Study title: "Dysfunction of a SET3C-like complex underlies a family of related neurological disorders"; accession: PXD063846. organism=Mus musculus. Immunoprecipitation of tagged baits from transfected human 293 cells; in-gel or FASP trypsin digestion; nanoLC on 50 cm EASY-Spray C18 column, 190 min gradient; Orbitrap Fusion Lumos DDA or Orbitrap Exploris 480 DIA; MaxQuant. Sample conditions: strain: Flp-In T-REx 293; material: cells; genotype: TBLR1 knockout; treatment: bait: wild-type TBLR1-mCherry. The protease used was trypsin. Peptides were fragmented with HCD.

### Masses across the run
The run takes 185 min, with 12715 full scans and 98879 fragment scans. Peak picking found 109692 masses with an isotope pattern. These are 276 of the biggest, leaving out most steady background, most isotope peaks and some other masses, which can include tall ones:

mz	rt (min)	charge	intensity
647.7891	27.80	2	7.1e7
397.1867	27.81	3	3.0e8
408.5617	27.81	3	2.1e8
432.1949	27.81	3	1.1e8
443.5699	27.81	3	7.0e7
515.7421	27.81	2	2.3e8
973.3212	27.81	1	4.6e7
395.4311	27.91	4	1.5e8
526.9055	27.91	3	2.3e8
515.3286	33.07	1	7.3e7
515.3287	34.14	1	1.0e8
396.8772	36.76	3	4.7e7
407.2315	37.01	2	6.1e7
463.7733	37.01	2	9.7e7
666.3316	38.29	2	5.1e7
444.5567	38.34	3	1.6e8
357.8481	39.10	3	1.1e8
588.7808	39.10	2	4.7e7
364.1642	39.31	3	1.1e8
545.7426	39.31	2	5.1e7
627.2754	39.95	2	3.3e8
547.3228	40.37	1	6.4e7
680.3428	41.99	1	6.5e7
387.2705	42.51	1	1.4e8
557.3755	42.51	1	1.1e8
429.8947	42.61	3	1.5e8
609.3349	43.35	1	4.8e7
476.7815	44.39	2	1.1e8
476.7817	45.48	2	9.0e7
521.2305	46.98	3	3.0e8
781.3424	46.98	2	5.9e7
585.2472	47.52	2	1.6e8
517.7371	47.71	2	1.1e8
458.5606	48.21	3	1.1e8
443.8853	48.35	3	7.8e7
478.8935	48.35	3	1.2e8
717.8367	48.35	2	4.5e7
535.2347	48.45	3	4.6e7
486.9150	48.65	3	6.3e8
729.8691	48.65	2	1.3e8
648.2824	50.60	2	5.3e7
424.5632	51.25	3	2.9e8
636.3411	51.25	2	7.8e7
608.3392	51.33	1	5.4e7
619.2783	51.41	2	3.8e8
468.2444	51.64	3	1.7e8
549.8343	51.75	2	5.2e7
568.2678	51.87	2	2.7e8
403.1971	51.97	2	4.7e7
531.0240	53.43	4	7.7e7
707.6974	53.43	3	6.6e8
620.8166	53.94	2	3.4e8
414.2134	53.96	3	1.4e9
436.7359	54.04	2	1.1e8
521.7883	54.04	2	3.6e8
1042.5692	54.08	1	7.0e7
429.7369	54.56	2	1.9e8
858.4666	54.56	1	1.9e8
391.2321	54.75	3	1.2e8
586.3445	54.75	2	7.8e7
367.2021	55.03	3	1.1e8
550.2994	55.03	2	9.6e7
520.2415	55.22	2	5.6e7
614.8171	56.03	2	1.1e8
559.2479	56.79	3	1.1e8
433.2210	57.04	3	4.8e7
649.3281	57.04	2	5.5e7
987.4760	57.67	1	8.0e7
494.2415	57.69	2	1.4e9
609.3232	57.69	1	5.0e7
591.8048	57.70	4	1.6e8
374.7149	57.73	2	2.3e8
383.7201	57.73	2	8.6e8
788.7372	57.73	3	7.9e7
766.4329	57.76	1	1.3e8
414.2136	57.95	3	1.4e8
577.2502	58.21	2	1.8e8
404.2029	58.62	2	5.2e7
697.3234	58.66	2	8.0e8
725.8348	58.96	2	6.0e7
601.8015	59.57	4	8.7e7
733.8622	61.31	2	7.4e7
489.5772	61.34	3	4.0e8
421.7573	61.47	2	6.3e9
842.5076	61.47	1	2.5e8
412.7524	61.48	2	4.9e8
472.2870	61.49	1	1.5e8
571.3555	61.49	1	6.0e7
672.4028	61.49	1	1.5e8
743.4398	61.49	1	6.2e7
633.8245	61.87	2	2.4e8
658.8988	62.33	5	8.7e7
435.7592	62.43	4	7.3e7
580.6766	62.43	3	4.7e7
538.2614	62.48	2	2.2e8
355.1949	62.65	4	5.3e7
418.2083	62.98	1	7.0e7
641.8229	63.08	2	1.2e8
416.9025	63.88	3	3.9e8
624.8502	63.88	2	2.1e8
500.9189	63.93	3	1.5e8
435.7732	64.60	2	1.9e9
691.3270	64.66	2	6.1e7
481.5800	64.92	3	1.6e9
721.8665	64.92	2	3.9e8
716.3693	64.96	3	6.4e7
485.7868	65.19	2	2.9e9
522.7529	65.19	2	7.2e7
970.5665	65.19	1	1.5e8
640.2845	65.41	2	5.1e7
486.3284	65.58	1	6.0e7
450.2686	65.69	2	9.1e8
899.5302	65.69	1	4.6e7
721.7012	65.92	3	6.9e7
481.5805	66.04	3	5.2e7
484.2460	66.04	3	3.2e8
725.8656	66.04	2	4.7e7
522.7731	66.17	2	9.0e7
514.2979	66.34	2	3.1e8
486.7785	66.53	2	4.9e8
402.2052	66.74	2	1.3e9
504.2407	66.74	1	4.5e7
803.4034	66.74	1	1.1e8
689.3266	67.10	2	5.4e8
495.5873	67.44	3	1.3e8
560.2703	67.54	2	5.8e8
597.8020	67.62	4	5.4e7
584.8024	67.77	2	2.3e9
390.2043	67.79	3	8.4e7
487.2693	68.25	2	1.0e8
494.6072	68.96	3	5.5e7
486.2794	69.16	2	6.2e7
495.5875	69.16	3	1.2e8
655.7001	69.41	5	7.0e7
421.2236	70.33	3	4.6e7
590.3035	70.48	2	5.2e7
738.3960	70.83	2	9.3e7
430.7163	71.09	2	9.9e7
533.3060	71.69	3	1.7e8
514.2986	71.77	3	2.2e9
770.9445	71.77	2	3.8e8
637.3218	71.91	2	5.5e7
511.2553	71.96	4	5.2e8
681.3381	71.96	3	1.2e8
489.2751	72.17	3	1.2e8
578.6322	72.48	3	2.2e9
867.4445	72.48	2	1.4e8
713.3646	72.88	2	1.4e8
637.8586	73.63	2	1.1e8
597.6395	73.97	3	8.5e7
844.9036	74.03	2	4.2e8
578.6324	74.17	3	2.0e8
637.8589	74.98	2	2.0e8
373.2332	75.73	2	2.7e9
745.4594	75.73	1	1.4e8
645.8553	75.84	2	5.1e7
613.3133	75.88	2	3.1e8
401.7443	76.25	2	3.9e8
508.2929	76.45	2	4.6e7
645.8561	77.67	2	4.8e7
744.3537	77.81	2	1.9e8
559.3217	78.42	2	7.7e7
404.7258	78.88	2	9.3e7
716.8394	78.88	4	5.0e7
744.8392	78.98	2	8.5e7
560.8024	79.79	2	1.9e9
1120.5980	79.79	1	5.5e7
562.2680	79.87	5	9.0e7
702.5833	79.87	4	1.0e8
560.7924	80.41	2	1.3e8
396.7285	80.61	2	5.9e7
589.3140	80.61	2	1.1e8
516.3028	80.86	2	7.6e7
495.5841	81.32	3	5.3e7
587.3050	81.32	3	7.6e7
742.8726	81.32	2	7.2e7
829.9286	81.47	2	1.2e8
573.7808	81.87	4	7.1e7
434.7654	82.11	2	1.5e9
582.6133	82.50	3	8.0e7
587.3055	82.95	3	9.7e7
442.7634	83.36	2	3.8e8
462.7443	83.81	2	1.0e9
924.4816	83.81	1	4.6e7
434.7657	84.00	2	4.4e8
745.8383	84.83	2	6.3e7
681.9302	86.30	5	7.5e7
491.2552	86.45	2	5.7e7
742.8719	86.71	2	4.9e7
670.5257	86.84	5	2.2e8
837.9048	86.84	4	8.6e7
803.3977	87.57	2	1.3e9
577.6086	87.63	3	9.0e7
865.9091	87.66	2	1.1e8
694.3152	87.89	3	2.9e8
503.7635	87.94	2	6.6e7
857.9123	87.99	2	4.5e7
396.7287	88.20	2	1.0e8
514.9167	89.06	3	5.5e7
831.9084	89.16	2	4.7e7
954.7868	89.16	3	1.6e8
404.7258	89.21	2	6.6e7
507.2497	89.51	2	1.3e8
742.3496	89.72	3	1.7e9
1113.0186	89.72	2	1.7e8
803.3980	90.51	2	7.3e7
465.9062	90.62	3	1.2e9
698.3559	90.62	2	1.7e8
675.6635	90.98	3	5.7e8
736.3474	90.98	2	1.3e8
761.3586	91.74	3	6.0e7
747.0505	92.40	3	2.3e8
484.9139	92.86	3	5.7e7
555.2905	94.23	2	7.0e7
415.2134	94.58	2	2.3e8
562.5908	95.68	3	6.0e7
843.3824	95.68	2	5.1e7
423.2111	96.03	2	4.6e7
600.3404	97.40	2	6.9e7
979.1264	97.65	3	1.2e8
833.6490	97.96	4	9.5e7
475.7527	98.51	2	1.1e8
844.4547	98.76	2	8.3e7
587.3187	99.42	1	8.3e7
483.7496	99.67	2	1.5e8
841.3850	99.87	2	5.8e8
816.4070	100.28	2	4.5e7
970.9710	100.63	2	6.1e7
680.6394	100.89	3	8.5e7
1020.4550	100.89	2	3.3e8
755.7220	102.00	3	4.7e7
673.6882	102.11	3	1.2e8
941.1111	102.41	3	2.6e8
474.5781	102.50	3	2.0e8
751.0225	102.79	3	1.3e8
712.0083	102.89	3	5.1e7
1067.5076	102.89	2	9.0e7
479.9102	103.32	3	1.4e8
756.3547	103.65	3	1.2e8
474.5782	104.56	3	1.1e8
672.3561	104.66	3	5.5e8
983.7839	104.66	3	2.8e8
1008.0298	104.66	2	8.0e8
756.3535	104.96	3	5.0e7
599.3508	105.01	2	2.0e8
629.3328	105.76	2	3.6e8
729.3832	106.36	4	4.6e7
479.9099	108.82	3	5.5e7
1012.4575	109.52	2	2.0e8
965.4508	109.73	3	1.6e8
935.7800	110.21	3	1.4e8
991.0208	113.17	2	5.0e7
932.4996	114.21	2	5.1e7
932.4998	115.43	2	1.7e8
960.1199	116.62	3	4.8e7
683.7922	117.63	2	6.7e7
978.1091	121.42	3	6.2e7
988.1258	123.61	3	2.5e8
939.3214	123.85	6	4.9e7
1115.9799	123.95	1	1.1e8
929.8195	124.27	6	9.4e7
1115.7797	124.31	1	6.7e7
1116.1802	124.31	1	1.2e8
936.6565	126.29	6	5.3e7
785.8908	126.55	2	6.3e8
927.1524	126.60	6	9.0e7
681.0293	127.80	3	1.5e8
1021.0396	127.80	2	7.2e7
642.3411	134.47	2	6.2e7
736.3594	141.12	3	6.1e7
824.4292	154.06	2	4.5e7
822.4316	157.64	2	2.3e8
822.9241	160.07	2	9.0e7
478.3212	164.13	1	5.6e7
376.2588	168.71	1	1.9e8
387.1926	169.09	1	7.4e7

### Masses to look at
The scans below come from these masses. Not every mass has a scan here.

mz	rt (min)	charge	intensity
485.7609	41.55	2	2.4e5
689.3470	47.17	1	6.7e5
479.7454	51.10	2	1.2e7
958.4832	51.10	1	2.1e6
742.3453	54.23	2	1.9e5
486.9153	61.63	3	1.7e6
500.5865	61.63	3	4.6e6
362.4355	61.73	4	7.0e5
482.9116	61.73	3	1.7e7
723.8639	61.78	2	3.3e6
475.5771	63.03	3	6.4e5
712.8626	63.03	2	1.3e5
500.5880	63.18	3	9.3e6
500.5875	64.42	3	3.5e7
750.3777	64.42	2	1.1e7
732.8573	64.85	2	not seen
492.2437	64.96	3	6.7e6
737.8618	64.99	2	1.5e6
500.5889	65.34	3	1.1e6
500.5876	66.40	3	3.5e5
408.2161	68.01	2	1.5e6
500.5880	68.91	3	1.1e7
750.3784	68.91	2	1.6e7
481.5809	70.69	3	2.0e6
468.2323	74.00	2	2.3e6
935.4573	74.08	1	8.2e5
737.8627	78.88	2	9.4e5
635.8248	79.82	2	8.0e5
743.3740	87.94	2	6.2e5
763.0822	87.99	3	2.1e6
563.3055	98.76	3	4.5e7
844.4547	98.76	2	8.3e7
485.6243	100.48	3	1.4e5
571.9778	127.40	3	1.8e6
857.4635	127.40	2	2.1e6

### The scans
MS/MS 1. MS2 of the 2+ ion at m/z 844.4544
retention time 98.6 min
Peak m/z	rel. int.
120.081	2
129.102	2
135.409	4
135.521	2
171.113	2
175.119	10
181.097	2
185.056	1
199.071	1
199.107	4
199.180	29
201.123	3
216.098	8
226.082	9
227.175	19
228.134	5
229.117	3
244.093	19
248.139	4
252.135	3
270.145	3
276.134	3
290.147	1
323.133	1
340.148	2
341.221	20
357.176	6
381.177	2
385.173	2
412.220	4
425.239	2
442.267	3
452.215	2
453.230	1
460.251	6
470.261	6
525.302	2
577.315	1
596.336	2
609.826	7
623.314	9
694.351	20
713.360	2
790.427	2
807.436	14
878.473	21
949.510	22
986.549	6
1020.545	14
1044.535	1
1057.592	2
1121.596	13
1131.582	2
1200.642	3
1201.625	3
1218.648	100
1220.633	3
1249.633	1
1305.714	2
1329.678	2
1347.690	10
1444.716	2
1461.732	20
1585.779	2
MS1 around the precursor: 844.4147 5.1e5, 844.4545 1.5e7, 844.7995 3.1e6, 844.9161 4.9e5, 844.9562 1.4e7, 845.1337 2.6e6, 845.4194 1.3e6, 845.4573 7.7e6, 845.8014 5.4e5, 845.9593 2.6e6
Potential peptides: {"IINEPTAAAIAYGLDR": 0.99}
Fragment ions: 171.11 internal GL, 175.12 y1, 181.10 internal PT-H2O, 199.11 internal PT, 199.18 a2, 216.10 internal NE-CO, 226.08 internal NE-H2O, 227.18 b2, 228.13 internal IN, 244.09 internal NE, 252.14 internal PTA-H2O, 270.15 internal PTA, 290.15 y2, 341.22 b3, 357.18 internal INE, 412.22 internal PTAAA, 442.27 a4, 453.23 b4-NH3, 460.25 y4, 470.26 b4, 525.30 internal PTAAAI, 609.83 y12++, 623.31 y5, 694.35 y6, 807.44 y7, 878.47 y8, 949.51 y9, 1020.55 y10, 1121.60 y11, 1200.64 y12-H2O, 1201.63 y12-NH3, 1218.65 y12, 1329.68 y13-H2O, 1347.69 y13, 1444.72 y14-NH3, 1461.73 y14
Looks chimeric with: VETGVLKPGM[Oxidation]VVTFAPVNVTTEVK [z=3] - 229.12 b2, 577.32 y5, 790.43 y7, 986.55 y9, 1057.59 y10

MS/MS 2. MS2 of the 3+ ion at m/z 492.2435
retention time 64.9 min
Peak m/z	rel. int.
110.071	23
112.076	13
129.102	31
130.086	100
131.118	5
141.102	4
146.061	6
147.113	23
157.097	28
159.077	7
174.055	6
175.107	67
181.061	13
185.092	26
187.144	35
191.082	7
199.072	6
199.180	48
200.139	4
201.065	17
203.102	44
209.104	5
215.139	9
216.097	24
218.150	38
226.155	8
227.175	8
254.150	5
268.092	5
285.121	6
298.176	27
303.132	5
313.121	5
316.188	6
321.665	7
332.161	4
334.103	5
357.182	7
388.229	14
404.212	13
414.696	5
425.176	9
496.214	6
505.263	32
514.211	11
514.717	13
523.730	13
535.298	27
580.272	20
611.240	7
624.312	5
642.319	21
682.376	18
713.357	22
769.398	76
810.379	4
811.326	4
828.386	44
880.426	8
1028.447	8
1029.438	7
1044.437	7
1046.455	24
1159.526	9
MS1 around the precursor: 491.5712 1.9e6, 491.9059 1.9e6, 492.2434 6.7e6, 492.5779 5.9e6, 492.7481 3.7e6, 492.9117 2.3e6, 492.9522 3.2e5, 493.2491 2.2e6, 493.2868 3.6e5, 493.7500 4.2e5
Potential peptides: {"TTIIW[Dioxidation]DAHTGEAK": 0.90}
Fragment ions: 110.07 imm H, 129.10 y1-H2O, 130.09 y1-NH3, 147.11 y1, 159.08 internal TG, 175.11 a2, 185.09 b2-H2O, 187.14 internal TI-CO, 199.18 internal II-CO, 200.14 y2-H2O, 203.10 b2, 209.10 internal AH, 215.14 internal TI, 218.15 y2, 227.18 internal II, 298.18 b3-H2O, 316.19 b3, 321.67 y6++, 332.16 internal IW[Dioxidation], 334.10 internal W[Dioxidation]D, 357.18 y7++, 404.21 y4, 414.70 y8++, 425.18 internal DAHT, 505.26 y5, 523.73 y9++, 580.27 y10++, 624.31 y6-H2O, 642.32 y6, 713.36 y7, 810.38 y8-H2O, 828.39 y8, 1028.45 y9-H2O, 1046.46 y9, 1159.53 y10

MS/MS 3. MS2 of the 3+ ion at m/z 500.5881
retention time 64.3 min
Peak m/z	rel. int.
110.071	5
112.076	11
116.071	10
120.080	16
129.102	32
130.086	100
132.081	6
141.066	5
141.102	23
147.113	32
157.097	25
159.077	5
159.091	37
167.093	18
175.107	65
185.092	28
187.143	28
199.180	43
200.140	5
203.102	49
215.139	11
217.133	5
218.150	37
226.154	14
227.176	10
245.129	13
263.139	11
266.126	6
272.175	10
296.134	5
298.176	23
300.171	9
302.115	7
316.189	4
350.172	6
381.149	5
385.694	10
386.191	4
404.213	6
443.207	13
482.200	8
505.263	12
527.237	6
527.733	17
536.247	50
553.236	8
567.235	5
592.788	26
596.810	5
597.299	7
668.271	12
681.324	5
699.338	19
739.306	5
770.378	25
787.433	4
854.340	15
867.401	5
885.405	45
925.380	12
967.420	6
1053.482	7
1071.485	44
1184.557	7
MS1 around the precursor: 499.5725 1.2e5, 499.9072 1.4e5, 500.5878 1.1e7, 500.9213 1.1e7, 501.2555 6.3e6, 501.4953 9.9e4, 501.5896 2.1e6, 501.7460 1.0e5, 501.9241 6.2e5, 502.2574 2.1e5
Against scan 2, this peptide measures about 25.03 Da heavier. Recurring here: that scan's b2, b3, y1, y2, y4 and y5. Shifted by that mass, divided by the ion's charge: scan 2's y9 to 1071.49, y9++ to 536.25, y10++ to 592.79.
Potential peptides: {"TTIIWDAH[Carbamidomethyl]TGEAK": 0.90}
Fragment ions: 110.07 imm H, 129.10 y1-H2O, 130.09 y1-NH3, 141.07 internal TG-H2O, 147.11 y1, 159.08 internal TG, 159.09 imm W, 175.11 a2, 185.09 b2-H2O, 187.14 internal TI-CO, 199.18 internal II-CO, 200.14 y2-H2O, 203.10 b2, 215.14 internal TI, 218.15 y2, 227.18 internal II, 266.13 internal AH[Carbamidomethyl], 272.18 internal IW-CO, 296.13 internal H[Carbamidomethyl]T, 298.18 b3-H2O, 300.17 internal IW, 302.12 internal WD, 316.19 b3, 350.17 y6++, 381.15 internal DAH[Carbamidomethyl], 385.69 y7++, 404.21 y4, 443.21 y8++, 482.20 internal DAH[Carbamidomethyl]T, 505.26 y5, 527.24 y9-H2O++, 527.73 y9-NH3++, 536.25 y9++, 592.79 y10++, 681.32 y6-H2O, 699.34 y6, 770.38 y7, 867.40 y8-H2O, 885.41 y8, 1053.48 y9-H2O, 1071.49 y9

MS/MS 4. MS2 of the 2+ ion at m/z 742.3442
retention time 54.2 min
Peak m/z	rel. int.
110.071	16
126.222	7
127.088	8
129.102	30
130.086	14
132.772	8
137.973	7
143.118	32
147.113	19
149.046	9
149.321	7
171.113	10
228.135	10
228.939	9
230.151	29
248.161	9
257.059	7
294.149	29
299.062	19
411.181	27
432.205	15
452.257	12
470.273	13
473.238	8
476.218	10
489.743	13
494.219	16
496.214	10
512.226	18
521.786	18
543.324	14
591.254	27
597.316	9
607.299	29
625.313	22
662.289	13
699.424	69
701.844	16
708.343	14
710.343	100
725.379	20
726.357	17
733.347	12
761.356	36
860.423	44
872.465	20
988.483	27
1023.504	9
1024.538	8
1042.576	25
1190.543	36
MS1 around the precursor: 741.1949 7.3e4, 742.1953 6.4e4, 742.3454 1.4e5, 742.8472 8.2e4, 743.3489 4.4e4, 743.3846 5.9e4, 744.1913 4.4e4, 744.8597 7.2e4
Potential peptides: {"[Carbamidomethyl]-RFDDAVVQSDM[Oxidation]K": 0.55, "RFD[Carbamidomethyl]DAVVQSDM[Oxidation]K": 0.10}
Same sequence; the site is what is uncertain.
Fragment ions for the leading candidate: 129.10 y1-H2O, 130.09 y1-NH3, 147.11 y1, 230.15 y2-CH4SO, 294.15 y2, 476.22 b3, 496.21 y4, 591.25 b4, 662.29 b5, 710.34 p-CH4SO++, 733.35 p-H2O++, 761.36 b6, 860.42 b7, 988.48 b8, 1190.54 b10

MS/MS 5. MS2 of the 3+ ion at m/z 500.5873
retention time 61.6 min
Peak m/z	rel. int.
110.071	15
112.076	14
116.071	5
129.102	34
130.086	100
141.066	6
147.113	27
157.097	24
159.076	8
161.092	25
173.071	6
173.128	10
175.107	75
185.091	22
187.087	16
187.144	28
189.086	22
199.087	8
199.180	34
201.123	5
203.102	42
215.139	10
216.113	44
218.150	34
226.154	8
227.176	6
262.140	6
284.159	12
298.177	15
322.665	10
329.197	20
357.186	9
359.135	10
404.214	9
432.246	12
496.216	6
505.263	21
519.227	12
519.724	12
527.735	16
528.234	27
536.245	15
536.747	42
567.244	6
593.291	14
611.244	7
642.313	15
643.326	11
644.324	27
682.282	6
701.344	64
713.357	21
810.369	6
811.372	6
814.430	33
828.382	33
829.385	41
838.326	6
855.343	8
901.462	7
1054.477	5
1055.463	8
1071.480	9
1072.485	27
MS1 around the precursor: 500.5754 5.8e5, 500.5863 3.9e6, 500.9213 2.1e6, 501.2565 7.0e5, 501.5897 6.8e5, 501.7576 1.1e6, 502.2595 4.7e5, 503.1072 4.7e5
Potential peptides: unidentified

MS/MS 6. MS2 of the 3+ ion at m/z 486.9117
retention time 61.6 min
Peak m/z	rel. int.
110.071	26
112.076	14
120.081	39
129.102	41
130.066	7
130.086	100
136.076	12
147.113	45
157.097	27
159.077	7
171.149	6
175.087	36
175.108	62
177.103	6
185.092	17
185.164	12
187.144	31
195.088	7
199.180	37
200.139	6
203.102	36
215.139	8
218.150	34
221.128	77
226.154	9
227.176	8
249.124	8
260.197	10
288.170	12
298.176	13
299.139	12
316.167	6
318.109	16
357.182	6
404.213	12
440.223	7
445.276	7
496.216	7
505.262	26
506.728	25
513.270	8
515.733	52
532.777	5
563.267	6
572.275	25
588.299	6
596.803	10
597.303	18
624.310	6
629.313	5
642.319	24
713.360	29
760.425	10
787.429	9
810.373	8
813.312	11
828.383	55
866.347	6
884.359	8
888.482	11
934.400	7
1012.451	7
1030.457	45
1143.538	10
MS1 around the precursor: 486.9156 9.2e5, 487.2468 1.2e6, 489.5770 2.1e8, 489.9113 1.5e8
Compared with scan 3, the neutral mass is about 41.03 Da lighter. Recurring here: scan 3's b2, y1, y2, y4 and y5. Shifted by that mass, divided by the ion's charge: scan 3's y9 to 1030.46, y9++ to 515.73, y10++ to 572.28.
Potential peptides: {"TTIIW[Oxidation]DAHTGEAK": 0.90}
Fragment ions: 110.07 imm H, 129.10 y1-H2O, 130.09 y1-NH3, 147.11 y1, 159.08 internal TG, 175.11 a2, 185.09 b2-H2O, 187.14 internal TI-CO, 199.18 internal II-CO, 200.14 y2-H2O, 203.10 b2, 215.14 internal TI, 218.15 y2, 227.18 internal II, 288.17 internal IW[Oxidation]-CO, 298.18 b3-H2O, 316.17 internal IW[Oxidation], 318.11 internal W[Oxidation]D, 357.18 y7++, 404.21 y4, 505.26 y5, 506.73 y9-H2O++, 515.73 y9++, 563.27 y10-H2O++, 572.28 y10++, 624.31 y6-H2O, 642.32 y6, 713.36 y7, 810.37 y8-H2O, 828.38 y8, 1012.45 y9-H2O, 1030.46 y9, 1143.54 y10

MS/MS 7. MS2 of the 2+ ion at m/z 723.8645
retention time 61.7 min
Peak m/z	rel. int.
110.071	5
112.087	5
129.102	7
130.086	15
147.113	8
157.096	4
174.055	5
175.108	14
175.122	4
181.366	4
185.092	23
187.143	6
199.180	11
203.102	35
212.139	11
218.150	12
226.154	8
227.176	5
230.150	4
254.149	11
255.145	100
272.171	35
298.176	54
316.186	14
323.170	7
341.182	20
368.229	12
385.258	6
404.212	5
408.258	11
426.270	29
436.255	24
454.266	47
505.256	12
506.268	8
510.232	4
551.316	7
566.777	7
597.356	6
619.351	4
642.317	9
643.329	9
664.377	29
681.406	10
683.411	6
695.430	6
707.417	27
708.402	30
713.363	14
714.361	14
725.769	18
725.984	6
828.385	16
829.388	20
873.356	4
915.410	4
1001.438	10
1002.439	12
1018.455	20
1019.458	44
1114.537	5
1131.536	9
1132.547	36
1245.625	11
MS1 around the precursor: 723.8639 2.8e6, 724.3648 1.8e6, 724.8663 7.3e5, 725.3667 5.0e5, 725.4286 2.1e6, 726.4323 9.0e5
Relative to scan 3, the neutral mass is about 53.03 Da lighter. Recurring here: that scan's b2, b3, y1, y2, y4 and y5. Shifted by that mass: that scan's y9 to 1018.46.
Potential peptides: {"TTIIW[Trp->Kynurenin]DAHTGEAK": 0.90}
Fragment ions: 110.07 imm H, 129.10 y1-H2O, 130.09 y1-NH3, 147.11 y1, 175.11 a2, 185.09 b2-H2O, 203.10 b2, 218.15 y2, 298.18 b3-H2O, 316.19 b3, 404.21 y4, 505.26 y5, 619.35 b5, 642.32 y6, 713.36 y7, 828.39 y8, 1001.44 y9-NH3, 1002.44 y9-NH3 isotope, 1018.46 y9, 1114.54 y10-NH3, 1131.54 y10

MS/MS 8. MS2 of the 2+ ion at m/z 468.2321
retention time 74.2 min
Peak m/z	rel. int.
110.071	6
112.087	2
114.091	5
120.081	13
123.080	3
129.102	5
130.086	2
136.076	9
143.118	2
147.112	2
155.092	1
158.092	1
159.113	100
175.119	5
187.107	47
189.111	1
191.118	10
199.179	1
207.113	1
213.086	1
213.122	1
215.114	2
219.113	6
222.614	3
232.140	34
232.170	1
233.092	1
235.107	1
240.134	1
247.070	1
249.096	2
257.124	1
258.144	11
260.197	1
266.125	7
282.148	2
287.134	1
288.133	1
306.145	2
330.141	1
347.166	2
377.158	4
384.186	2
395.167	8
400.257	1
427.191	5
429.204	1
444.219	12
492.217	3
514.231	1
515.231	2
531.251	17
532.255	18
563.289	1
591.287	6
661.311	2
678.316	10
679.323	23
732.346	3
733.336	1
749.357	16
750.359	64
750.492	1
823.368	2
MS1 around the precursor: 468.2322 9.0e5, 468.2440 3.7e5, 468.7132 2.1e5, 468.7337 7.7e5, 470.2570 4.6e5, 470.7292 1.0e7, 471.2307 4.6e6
Potential peptides: {"SVAFSPDGR": 0.99}
Fragment ions: 112.09 imm R-NH3, 120.08 imm F, 158.09 y1-NH3, 159.11 a2, 175.12 y1, 187.11 b2, 191.12 internal AF-CO, 207.11 internal FS-CO, 213.09 internal PD, 215.11 y2-NH3, 219.11 internal AF, 222.61 y4++, 232.14 y2, 235.11 internal FS, 240.13 b3-H2O, 257.12 y5-H2O++, 258.14 b3, 288.13 internal AFS-H2O, 306.15 internal AFS, 330.14 y3-NH3, 347.17 y3, 427.19 y4-NH3, 444.22 y4, 531.25 y5, 678.32 y6, 749.36 y7

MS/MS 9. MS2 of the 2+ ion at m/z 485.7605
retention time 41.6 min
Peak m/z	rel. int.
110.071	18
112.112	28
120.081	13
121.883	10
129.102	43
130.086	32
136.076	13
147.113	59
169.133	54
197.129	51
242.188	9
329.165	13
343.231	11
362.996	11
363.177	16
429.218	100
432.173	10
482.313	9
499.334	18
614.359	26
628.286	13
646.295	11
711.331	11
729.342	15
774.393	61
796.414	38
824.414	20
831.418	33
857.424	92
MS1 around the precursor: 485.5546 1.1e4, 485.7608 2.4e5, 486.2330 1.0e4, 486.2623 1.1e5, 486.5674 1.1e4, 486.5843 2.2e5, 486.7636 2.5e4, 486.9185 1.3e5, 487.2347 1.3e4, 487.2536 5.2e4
Potential peptides: none found

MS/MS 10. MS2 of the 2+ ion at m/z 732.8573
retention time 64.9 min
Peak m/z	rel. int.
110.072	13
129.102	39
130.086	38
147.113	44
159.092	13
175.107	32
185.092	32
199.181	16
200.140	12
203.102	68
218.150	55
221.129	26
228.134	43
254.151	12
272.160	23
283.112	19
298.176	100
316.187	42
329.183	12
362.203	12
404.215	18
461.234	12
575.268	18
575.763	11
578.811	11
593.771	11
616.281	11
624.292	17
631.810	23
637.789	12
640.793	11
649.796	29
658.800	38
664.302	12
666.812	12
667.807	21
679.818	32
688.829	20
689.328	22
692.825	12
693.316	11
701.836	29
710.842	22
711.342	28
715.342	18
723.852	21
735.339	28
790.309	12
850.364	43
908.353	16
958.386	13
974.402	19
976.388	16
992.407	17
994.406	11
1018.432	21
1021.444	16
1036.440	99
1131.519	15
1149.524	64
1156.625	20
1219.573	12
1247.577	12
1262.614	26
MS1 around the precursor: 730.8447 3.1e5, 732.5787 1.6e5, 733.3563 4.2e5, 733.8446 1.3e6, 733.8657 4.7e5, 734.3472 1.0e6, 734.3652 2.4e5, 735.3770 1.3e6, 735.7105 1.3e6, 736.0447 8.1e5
Potential peptides: unassigned

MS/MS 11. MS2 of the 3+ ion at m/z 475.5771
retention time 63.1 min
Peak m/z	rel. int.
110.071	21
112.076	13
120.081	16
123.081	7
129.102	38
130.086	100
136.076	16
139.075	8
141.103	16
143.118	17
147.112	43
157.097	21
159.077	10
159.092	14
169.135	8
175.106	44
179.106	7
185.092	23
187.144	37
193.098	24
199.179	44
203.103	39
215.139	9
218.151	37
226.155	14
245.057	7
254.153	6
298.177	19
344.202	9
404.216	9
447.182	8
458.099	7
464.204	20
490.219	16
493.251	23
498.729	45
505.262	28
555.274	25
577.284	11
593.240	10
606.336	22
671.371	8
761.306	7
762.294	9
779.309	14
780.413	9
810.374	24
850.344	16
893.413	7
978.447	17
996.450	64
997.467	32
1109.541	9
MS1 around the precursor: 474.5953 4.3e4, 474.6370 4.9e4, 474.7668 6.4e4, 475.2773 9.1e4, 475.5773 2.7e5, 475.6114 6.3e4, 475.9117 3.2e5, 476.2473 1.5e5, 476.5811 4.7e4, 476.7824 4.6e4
Relative to scan 3, the neutral mass is about 75.03 Da lighter. Recurring here: that scan's b2, y1, y2, y4 and y5. Moved by the same mass, divided by the ion's charge: that scan's y8 to 810.37, y9 to 996.45, y9++ to 498.73, y10++ to 555.27.
Potential peptides: {"TTIIWD[Dehydrated]AHTGEAK": 0.85}
Fragment ions: 110.07 imm H, 129.10 y1-H2O, 130.09 y1-NH3, 147.11 y1, 159.08 internal TG, 159.09 imm W, 175.11 a2, 185.09 b2-H2O, 187.14 internal TI-CO, 203.10 b2, 215.14 internal TI, 218.15 y2, 298.18 b3-H2O, 404.22 y4, 490.22 y9-NH3++, 498.73 y9++, 505.26 y5, 555.27 y10++, 810.37 y8, 978.45 y9-H2O, 996.45 y9, 1109.54 y10

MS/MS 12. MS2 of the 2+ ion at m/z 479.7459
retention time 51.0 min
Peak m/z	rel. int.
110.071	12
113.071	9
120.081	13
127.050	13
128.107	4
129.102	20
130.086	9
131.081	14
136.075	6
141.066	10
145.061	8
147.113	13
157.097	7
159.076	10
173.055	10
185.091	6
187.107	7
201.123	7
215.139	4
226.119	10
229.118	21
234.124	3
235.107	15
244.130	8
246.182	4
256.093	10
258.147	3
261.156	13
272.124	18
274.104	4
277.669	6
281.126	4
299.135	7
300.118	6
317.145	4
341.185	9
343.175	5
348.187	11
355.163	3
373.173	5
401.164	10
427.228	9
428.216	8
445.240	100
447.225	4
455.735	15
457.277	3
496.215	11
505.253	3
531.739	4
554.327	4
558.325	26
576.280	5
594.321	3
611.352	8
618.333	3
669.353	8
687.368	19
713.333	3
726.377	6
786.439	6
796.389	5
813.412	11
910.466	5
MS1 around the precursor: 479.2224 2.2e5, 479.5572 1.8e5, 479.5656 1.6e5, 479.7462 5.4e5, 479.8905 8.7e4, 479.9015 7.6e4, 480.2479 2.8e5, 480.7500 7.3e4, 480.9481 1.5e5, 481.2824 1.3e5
Potential peptides: {"GDVEIPSNK": 0.99}
Fragment ions: 129.10 y1-H2O, 130.09 y1-NH3, 145.06 a2, 147.11 y1, 157.10 internal PS-CO, 173.06 b2, 185.09 internal PS, 201.12 internal VE-CO, 229.12 internal VE, 244.13 a3, 261.16 y2, 272.12 b3, 281.13 internal PSN-H2O, 299.14 internal PSN, 348.19 y3, 373.17 a4, 401.16 b4, 427.23 y4-H2O, 428.22 y4-NH3, 445.24 y4, 558.33 y5, 669.35 y6-H2O, 687.37 y6, 786.44 y7

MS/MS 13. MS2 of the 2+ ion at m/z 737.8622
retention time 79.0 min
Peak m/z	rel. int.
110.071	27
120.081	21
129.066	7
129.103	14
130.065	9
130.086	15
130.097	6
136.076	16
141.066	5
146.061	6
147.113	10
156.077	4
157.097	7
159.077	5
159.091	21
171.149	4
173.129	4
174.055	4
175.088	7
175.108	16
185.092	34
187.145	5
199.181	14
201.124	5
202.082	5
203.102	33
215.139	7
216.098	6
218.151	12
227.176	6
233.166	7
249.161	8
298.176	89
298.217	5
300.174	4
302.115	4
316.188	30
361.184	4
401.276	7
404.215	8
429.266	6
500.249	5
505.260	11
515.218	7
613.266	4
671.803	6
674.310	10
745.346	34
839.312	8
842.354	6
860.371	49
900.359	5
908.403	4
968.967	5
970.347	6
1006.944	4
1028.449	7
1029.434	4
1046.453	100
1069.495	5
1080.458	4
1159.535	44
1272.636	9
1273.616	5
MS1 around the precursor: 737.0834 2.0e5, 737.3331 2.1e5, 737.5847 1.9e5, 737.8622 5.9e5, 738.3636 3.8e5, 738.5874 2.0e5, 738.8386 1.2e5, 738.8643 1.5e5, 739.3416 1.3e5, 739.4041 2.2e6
Potential peptides: no peptide assigned

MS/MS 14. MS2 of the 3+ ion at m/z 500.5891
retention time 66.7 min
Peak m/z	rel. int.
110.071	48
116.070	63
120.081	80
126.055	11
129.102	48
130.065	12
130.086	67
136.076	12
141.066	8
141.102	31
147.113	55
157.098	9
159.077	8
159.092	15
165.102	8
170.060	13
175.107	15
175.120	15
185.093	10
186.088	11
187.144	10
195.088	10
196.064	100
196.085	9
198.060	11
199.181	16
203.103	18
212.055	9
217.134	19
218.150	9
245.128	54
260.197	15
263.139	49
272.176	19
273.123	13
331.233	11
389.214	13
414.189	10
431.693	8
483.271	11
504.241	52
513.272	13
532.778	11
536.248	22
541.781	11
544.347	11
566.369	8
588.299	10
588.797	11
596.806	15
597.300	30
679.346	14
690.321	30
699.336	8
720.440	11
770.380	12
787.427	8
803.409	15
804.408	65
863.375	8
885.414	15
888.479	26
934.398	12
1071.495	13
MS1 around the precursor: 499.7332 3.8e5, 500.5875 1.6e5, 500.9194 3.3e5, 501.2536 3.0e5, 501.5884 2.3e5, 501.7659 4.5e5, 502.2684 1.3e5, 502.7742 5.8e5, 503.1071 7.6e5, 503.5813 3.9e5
Same precursor as scan 3, but 2 min later. Shared peaks include that scan's b2, y1, y2, y6, y7, y8, y9 and y9++.
Potential peptides: {"TTIIWDAH[Carbamidomethyl]TGEAK": 0.55, "TTIIWDAHTGE[Carbamidomethyl]AK": 0.15}
Same sequence; the site is what is uncertain.
Fragment ions for the leading candidate: 110.07 imm H, 129.10 y1-H2O, 130.09 y1-NH3, 147.11 y1, 159.09 imm W, 175.11 a2, 185.09 b2-H2O, 203.10 b2, 218.15 y2, 536.25 y9++, 699.34 y6, 770.38 y7, 885.41 y8, 1071.50 y9

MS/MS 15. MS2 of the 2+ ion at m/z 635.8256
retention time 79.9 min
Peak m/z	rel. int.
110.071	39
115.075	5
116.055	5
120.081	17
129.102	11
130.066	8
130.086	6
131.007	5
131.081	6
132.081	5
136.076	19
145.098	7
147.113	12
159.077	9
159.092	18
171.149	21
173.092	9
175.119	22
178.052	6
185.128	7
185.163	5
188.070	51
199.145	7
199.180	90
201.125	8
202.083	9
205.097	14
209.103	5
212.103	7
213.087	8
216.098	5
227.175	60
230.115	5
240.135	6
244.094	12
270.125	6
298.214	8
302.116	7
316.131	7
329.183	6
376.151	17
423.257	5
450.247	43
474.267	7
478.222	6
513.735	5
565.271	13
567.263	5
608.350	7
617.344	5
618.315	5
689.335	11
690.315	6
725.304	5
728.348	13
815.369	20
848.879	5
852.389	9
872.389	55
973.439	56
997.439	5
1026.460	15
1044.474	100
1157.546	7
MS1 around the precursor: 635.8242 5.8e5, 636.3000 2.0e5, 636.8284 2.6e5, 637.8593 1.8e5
Potential peptides: {"LLATGSYDGFAR": 0.99}
Fragment ions: 120.08 imm F, 131.08 internal TG-CO, 136.08 imm Y, 145.10 internal AT-CO, 159.08 internal TG, 173.09 internal AT, 175.12 y1, 185.13 internal LA, 199.18 a2, 205.10 internal GF, 212.10 internal ATG-H2O, 227.18 b2, 230.12 internal ATG, 298.21 b3, 450.25 y4, 478.22 y9-H2O++, 513.74 y10-H2O++, 565.27 y5, 815.37 y7, 872.39 y8, 973.44 y9, 1026.46 y10-H2O, 1044.47 y10, 1157.55 y11

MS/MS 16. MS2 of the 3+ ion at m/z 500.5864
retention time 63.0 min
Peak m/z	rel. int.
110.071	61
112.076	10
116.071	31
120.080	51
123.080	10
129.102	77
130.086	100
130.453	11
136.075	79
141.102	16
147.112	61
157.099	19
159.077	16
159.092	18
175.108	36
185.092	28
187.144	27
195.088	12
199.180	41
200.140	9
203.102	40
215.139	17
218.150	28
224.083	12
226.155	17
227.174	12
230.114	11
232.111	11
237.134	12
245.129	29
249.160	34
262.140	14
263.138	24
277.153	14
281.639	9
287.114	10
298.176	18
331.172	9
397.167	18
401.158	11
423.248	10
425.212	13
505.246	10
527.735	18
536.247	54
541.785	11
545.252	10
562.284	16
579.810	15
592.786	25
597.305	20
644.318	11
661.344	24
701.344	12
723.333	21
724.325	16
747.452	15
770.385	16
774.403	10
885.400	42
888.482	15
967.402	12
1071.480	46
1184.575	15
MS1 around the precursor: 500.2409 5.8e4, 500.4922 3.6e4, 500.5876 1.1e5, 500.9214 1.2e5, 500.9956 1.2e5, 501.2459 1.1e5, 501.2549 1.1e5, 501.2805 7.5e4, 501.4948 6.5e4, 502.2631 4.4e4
The same precursor as scan 3. A modification may sit on another residue here, which would move the fragments between the two sites. Recurring here: that scan's b2, y1, y2, y7, y8, y9, y9++ and y10++.
Potential peptides: {"TTIIWDAHTGE[Carbamidomethyl]AK": 0.70}
Fragment ions: 110.07 imm H, 129.10 y1-H2O, 130.09 y1-NH3, 147.11 y1, 159.08 internal TG, 159.09 imm W, 175.11 a2, 185.09 b2-H2O, 187.14 internal TI-CO, 199.18 internal II-CO, 200.14 y2-H2O, 203.10 b2, 215.14 internal TI, 218.15 y2, 227.17 internal II, 298.18 b3-H2O, 527.74 y9-NH3++, 536.25 y9++, 545.25 y5-NH3, 562.28 y5, 592.79 y10++, 770.39 y7, 885.40 y8, 1071.48 y9, 1184.58 y10

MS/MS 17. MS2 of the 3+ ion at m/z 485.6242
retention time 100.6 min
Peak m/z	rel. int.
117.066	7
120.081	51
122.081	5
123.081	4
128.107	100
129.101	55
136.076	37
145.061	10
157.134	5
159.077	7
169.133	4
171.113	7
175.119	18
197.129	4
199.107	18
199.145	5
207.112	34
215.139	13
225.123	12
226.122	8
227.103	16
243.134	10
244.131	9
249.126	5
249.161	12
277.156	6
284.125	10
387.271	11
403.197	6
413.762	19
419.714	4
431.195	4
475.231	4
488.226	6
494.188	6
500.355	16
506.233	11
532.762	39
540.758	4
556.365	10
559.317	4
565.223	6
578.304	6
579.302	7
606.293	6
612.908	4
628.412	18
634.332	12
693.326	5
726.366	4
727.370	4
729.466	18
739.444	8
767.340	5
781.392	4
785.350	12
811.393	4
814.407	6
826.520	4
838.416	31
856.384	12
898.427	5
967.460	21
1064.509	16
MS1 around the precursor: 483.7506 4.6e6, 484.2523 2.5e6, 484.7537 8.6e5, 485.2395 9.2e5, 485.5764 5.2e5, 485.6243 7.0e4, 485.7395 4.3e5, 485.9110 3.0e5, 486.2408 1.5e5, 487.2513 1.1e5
Potential peptides: unassigned

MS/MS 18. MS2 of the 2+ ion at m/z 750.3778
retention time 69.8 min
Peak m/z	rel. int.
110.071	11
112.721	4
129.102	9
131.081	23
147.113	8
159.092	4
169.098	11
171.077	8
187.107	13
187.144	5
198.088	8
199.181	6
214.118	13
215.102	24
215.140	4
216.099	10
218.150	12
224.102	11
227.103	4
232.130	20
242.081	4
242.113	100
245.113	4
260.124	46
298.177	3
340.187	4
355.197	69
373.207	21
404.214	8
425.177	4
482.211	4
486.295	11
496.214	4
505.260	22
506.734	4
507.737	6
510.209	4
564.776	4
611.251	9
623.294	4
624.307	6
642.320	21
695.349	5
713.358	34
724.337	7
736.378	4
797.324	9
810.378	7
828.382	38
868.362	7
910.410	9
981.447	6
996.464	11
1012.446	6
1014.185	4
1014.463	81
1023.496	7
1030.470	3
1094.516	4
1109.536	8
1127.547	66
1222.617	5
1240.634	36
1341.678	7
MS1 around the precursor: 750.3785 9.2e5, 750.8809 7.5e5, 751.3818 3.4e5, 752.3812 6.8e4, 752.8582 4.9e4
Same neutral mass as scan 3, at another charge, but 5 min later. A modification may sit on another residue here, which would move the fragments between the two sites. Shared peaks include that scan's y1, y2, y4 and y5.
Potential peptides: {"[Carbamidomethyl]-TTIIWDAHTGEAK": 0.85}
Fragment ions: 110.07 imm H, 129.10 y1-H2O, 131.08 a1, 147.11 y1, 159.09 imm W, 187.14 internal TI-CO, 215.14 internal TI, 218.15 y2, 232.13 a2, 242.11 b2-H2O, 260.12 b2, 355.20 b3-H2O, 373.21 b3, 404.21 y4, 425.18 internal DAHT, 486.30 b4, 505.26 y5, 507.74 y9++, 510.21 internal WDAH, 624.31 y6-H2O, 642.32 y6, 695.35 y7-H2O, 713.36 y7, 810.38 y8-H2O, 828.38 y8, 1014.46 y9, 1109.54 y10-H2O, 1127.55 y10, 1222.62 y11-H2O, 1240.63 y11, 1341.68 y12

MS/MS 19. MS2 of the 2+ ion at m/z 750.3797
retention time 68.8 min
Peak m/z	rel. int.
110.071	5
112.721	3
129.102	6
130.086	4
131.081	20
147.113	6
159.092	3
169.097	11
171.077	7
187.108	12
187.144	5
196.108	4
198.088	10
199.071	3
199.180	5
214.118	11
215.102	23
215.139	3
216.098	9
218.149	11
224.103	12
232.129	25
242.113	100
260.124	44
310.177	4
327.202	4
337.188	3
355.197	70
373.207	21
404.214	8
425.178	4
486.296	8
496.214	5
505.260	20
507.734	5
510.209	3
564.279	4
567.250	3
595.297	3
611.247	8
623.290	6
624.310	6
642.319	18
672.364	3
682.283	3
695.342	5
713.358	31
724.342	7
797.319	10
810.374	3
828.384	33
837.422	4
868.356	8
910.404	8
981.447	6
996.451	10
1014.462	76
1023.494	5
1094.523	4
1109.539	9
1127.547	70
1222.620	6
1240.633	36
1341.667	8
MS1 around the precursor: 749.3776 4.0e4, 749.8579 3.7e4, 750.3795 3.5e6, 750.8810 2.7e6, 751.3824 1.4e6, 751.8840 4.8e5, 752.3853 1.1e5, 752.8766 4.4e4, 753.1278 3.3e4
The same neutral mass as scan 3, at another charge, but 4 min later. A modification may sit on another residue here, which would move the fragments between the two sites. Shared peaks include that scan's y1, y2, y4 and y5.
Potential peptides: {"[Carbamidomethyl]-TTIIWDAHTGEAK": 0.85}
Fragment ions: 110.07 imm H, 129.10 y1-H2O, 130.09 y1-NH3, 131.08 a1, 147.11 y1, 159.09 imm W, 187.14 internal TI-CO, 215.14 internal TI, 218.15 y2, 232.13 a2, 242.11 b2-H2O, 260.12 b2, 355.20 b3-H2O, 373.21 b3, 404.21 y4, 425.18 internal DAHT, 486.30 b4, 505.26 y5, 507.73 y9++, 510.21 internal WDAH, 564.28 y10++, 624.31 y6-H2O, 642.32 y6, 695.34 y7-H2O, 713.36 y7, 810.37 y8-H2O, 828.38 y8, 996.45 y9-H2O, 1014.46 y9, 1109.54 y10-H2O, 1127.55 y10, 1222.62 y11-H2O, 1240.63 y11, 1341.67 y12

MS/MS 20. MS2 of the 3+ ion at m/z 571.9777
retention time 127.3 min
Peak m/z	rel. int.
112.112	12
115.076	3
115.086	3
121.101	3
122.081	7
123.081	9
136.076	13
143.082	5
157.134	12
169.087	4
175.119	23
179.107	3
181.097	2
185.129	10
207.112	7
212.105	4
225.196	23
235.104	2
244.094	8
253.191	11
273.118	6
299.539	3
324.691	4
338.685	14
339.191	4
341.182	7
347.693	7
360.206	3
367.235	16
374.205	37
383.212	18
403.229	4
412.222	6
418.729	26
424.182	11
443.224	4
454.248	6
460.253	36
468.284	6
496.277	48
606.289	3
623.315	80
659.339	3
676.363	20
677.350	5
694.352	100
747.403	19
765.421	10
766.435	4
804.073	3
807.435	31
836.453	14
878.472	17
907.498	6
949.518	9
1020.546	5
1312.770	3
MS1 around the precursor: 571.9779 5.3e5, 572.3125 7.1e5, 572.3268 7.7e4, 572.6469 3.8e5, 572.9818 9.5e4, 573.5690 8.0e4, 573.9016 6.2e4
Relative to scan 1, the neutral mass is about 26.02 Da heavier. Shared peaks include scan 1's y1, y4, y5, y6, y7, y8, y9 and y10. Moved by the same mass: scan 1's b2 to 253.19, b3 to 367.24, b4 to 496.28.
Potential peptides: {"[Delta:H(2)C(2)]-IINEPTAAAIAYGLDR": 0.90}
Fragment ions: 112.11 a1, 115.09 internal AA-CO, 136.08 imm Y, 143.08 internal AA, 157.13 internal AI-CO, 175.12 y1, 185.13 internal AI, 225.20 a2, 244.09 internal NE, 253.19 b2, 273.12 y2-NH3, 341.18 internal PTAA, 367.24 b3, 403.23 y3, 412.22 internal PTAAA, 443.22 y4-NH3, 460.25 y4, 468.28 a4, 496.28 b4, 606.29 y5-NH3, 623.32 y5, 676.36 b6-H2O, 677.35 b6-NH3, 694.35 y6, 747.40 b7-H2O, 765.42 b7, 807.44 y7, 836.45 b8, 878.47 y8, 907.50 b9, 949.52 y9, 1020.55 y10

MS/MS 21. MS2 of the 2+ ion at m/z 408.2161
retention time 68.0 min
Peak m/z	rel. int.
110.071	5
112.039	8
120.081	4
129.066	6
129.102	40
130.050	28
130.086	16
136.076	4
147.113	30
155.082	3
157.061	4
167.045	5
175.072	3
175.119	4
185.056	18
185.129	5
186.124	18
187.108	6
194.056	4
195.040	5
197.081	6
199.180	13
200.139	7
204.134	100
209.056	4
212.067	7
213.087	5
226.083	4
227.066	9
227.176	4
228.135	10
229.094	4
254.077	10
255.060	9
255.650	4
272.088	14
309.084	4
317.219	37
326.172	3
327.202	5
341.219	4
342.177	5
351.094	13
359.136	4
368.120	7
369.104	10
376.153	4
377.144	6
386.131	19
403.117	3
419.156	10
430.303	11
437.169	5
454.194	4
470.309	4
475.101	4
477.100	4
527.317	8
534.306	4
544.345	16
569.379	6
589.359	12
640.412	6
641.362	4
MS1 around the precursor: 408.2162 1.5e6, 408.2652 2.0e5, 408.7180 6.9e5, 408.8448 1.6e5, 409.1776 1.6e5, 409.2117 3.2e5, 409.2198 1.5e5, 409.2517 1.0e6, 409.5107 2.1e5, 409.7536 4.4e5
Potential peptides: {"[Acetyl]-DNNLLGK": 0.85}
Fragment ions: 129.10 y1-H2O, 130.05 a1, 130.09 y1-NH3, 147.11 y1, 186.12 y2-H2O, 187.11 y2-NH3, 199.18 internal LL-CO, 200.14 internal NL-CO, 204.13 y2, 227.18 internal LL, 228.14 internal NL, 229.09 internal NN, 254.08 b2-H2O, 255.06 b2-NH3, 272.09 b2, 317.22 y3, 341.22 internal NLL, 342.18 internal NNL, 368.12 b3-H2O, 369.10 b3-NH3, 386.13 b3, 430.30 y4, 527.32 y5-NH3, 544.35 y5, 641.36 y6-NH3

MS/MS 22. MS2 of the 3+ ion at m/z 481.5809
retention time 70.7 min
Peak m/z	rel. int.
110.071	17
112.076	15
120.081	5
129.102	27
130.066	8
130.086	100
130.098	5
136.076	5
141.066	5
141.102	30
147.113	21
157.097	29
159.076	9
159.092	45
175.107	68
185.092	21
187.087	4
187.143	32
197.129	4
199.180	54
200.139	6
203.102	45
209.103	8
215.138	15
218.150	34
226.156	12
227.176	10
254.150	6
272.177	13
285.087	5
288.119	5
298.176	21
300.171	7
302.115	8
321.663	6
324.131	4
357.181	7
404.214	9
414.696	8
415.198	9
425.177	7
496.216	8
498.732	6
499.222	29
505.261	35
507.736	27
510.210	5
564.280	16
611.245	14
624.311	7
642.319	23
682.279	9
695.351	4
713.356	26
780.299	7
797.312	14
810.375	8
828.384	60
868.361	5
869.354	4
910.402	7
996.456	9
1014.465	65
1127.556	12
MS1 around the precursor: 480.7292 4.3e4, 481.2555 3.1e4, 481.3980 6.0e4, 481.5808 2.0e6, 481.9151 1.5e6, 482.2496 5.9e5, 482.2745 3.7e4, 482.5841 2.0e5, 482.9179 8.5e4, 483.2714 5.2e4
Relative to scan 18, the neutral mass is about 57.02 Da lighter. Recurring here: scan 18's y4, y5, y6, y7, y8, y9, y9++ and y10. Moved by the same mass: scan 18's b2 to 203.10.
Potential peptides: {"TTIIWDAHTGEAK": 0.99}
Fragment ions: 110.07 imm H, 129.10 y1-H2O, 130.09 y1-NH3, 141.07 internal TG-H2O, 147.11 y1, 159.08 internal TG, 159.09 imm W, 175.11 a2, 185.09 b2-H2O, 187.14 internal TI-CO, 197.13 internal TI-H2O, 199.18 internal II-CO, 200.14 y2-H2O, 203.10 b2, 209.10 internal AH, 215.14 internal TI, 218.15 y2, 227.18 internal II, 272.18 internal IW-CO, 288.12 internal TGE, 298.18 b3-H2O, 300.17 internal IW, 302.12 internal WD, 321.66 y6++, 324.13 internal DAH, 357.18 y7++, 404.21 y4, 414.70 y8++, 415.20 internal IWD, 425.18 internal DAHT, 498.73 y9-H2O++, 499.22 y9-NH3++, 505.26 y5, 507.74 y9++, 510.21 internal WDAH, 564.28 y10++, 624.31 y6-H2O, 642.32 y6, 695.35 y7-H2O, 713.36 y7, 810.38 y8-H2O, 828.38 y8, 996.46 y9-H2O, 1014.47 y9, 1127.56 y10

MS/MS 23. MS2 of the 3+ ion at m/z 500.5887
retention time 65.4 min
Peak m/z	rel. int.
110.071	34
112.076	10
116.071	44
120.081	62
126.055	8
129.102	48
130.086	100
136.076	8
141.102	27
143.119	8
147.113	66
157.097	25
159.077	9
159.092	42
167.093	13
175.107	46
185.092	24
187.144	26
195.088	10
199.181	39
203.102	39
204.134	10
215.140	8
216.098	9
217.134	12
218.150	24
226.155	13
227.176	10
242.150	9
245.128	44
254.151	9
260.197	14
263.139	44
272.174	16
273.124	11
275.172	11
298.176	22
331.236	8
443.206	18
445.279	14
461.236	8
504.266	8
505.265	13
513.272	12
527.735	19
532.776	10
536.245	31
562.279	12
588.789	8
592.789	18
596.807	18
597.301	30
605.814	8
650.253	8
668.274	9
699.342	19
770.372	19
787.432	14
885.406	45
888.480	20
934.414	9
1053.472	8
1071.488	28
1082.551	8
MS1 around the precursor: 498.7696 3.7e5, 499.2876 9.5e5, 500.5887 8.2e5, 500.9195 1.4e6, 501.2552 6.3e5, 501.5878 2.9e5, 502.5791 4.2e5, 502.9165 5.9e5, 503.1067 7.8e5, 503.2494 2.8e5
Same precursor as scan 3. A modification may sit on another residue here, which would move the fragments between the two sites. The peaks in common include that scan's y2, y6, y7, y8, y8++, y9, y9++ and y10++.
Potential peptides: {"TTIIWDAHTGE[Carbamidomethyl]AK": 0.60, "TTIIWDAH[Carbamidomethyl]TGEAK": 0.15}
Same sequence; the site is what is uncertain.
Fragment ions for the leading candidate: 110.07 imm H, 129.10 y1-H2O, 130.09 y1-NH3, 147.11 y1, 159.08 internal TG, 159.09 imm W, 175.11 a2, 185.09 b2-H2O, 187.14 internal TI-CO, 199.18 internal II-CO, 203.10 b2, 215.14 internal TI, 218.15 y2, 227.18 internal II, 298.18 b3-H2O, 443.21 y8++, 461.24 y4, 527.74 y9-NH3++, 536.25 y9++, 562.28 y5, 592.79 y10++, 699.34 y6, 770.37 y7, 885.41 y8, 1053.47 y9-H2O, 1071.49 y9

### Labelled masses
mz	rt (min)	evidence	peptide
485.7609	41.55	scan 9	unknown
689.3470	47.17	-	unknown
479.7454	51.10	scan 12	GDVEIPSNK
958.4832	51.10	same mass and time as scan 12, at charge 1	GDVEIPSNK
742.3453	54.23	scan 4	[Carbamidomethyl]-RFDDAVVQSDM[Oxidation]K (uncertain)
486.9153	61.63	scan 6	TTIIW[Oxidation]DAHTGEAK
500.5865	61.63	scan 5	unknown
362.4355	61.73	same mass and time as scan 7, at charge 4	TTIIW[Trp->Kynurenin]DAHTGEAK
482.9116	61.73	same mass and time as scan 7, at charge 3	TTIIW[Trp->Kynurenin]DAHTGEAK
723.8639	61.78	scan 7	TTIIW[Trp->Kynurenin]DAHTGEAK
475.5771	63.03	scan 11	TTIIWD[Dehydrated]AHTGEAK
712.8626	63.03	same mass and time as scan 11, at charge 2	TTIIWD[Dehydrated]AHTGEAK
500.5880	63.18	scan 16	TTIIWDAHTGE[Carbamidomethyl]AK (uncertain)
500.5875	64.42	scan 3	TTIIWDAH[Carbamidomethyl]TGEAK
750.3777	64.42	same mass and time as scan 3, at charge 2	TTIIWDAH[Carbamidomethyl]TGEAK
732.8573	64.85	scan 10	unknown
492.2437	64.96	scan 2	TTIIW[Dioxidation]DAHTGEAK
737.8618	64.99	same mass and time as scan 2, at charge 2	TTIIW[Dioxidation]DAHTGEAK
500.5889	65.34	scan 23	TTIIWDAHTGE[Carbamidomethyl]AK (uncertain)
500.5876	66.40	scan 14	TTIIWDAH[Carbamidomethyl]TGEAK (uncertain)
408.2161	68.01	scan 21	[Acetyl]-DNNLLGK
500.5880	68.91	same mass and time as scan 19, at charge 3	[Carbamidomethyl]-TTIIWDAHTGEAK
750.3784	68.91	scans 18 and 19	[Carbamidomethyl]-TTIIWDAHTGEAK
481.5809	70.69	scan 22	TTIIWDAHTGEAK
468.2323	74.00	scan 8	SVAFSPDGR
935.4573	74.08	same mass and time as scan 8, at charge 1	SVAFSPDGR
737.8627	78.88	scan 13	unknown
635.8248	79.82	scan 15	LLATGSYDGFAR
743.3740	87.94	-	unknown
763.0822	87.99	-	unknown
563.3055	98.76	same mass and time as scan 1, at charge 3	IINEPTAAAIAYGLDR
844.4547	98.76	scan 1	IINEPTAAAIAYGLDR
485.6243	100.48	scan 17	unknown
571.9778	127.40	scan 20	[Delta:H(2)C(2)]-IINEPTAAAIAYGLDR
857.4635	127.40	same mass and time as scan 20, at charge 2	[Delta:H(2)C(2)]-IINEPTAAAIAYGLDR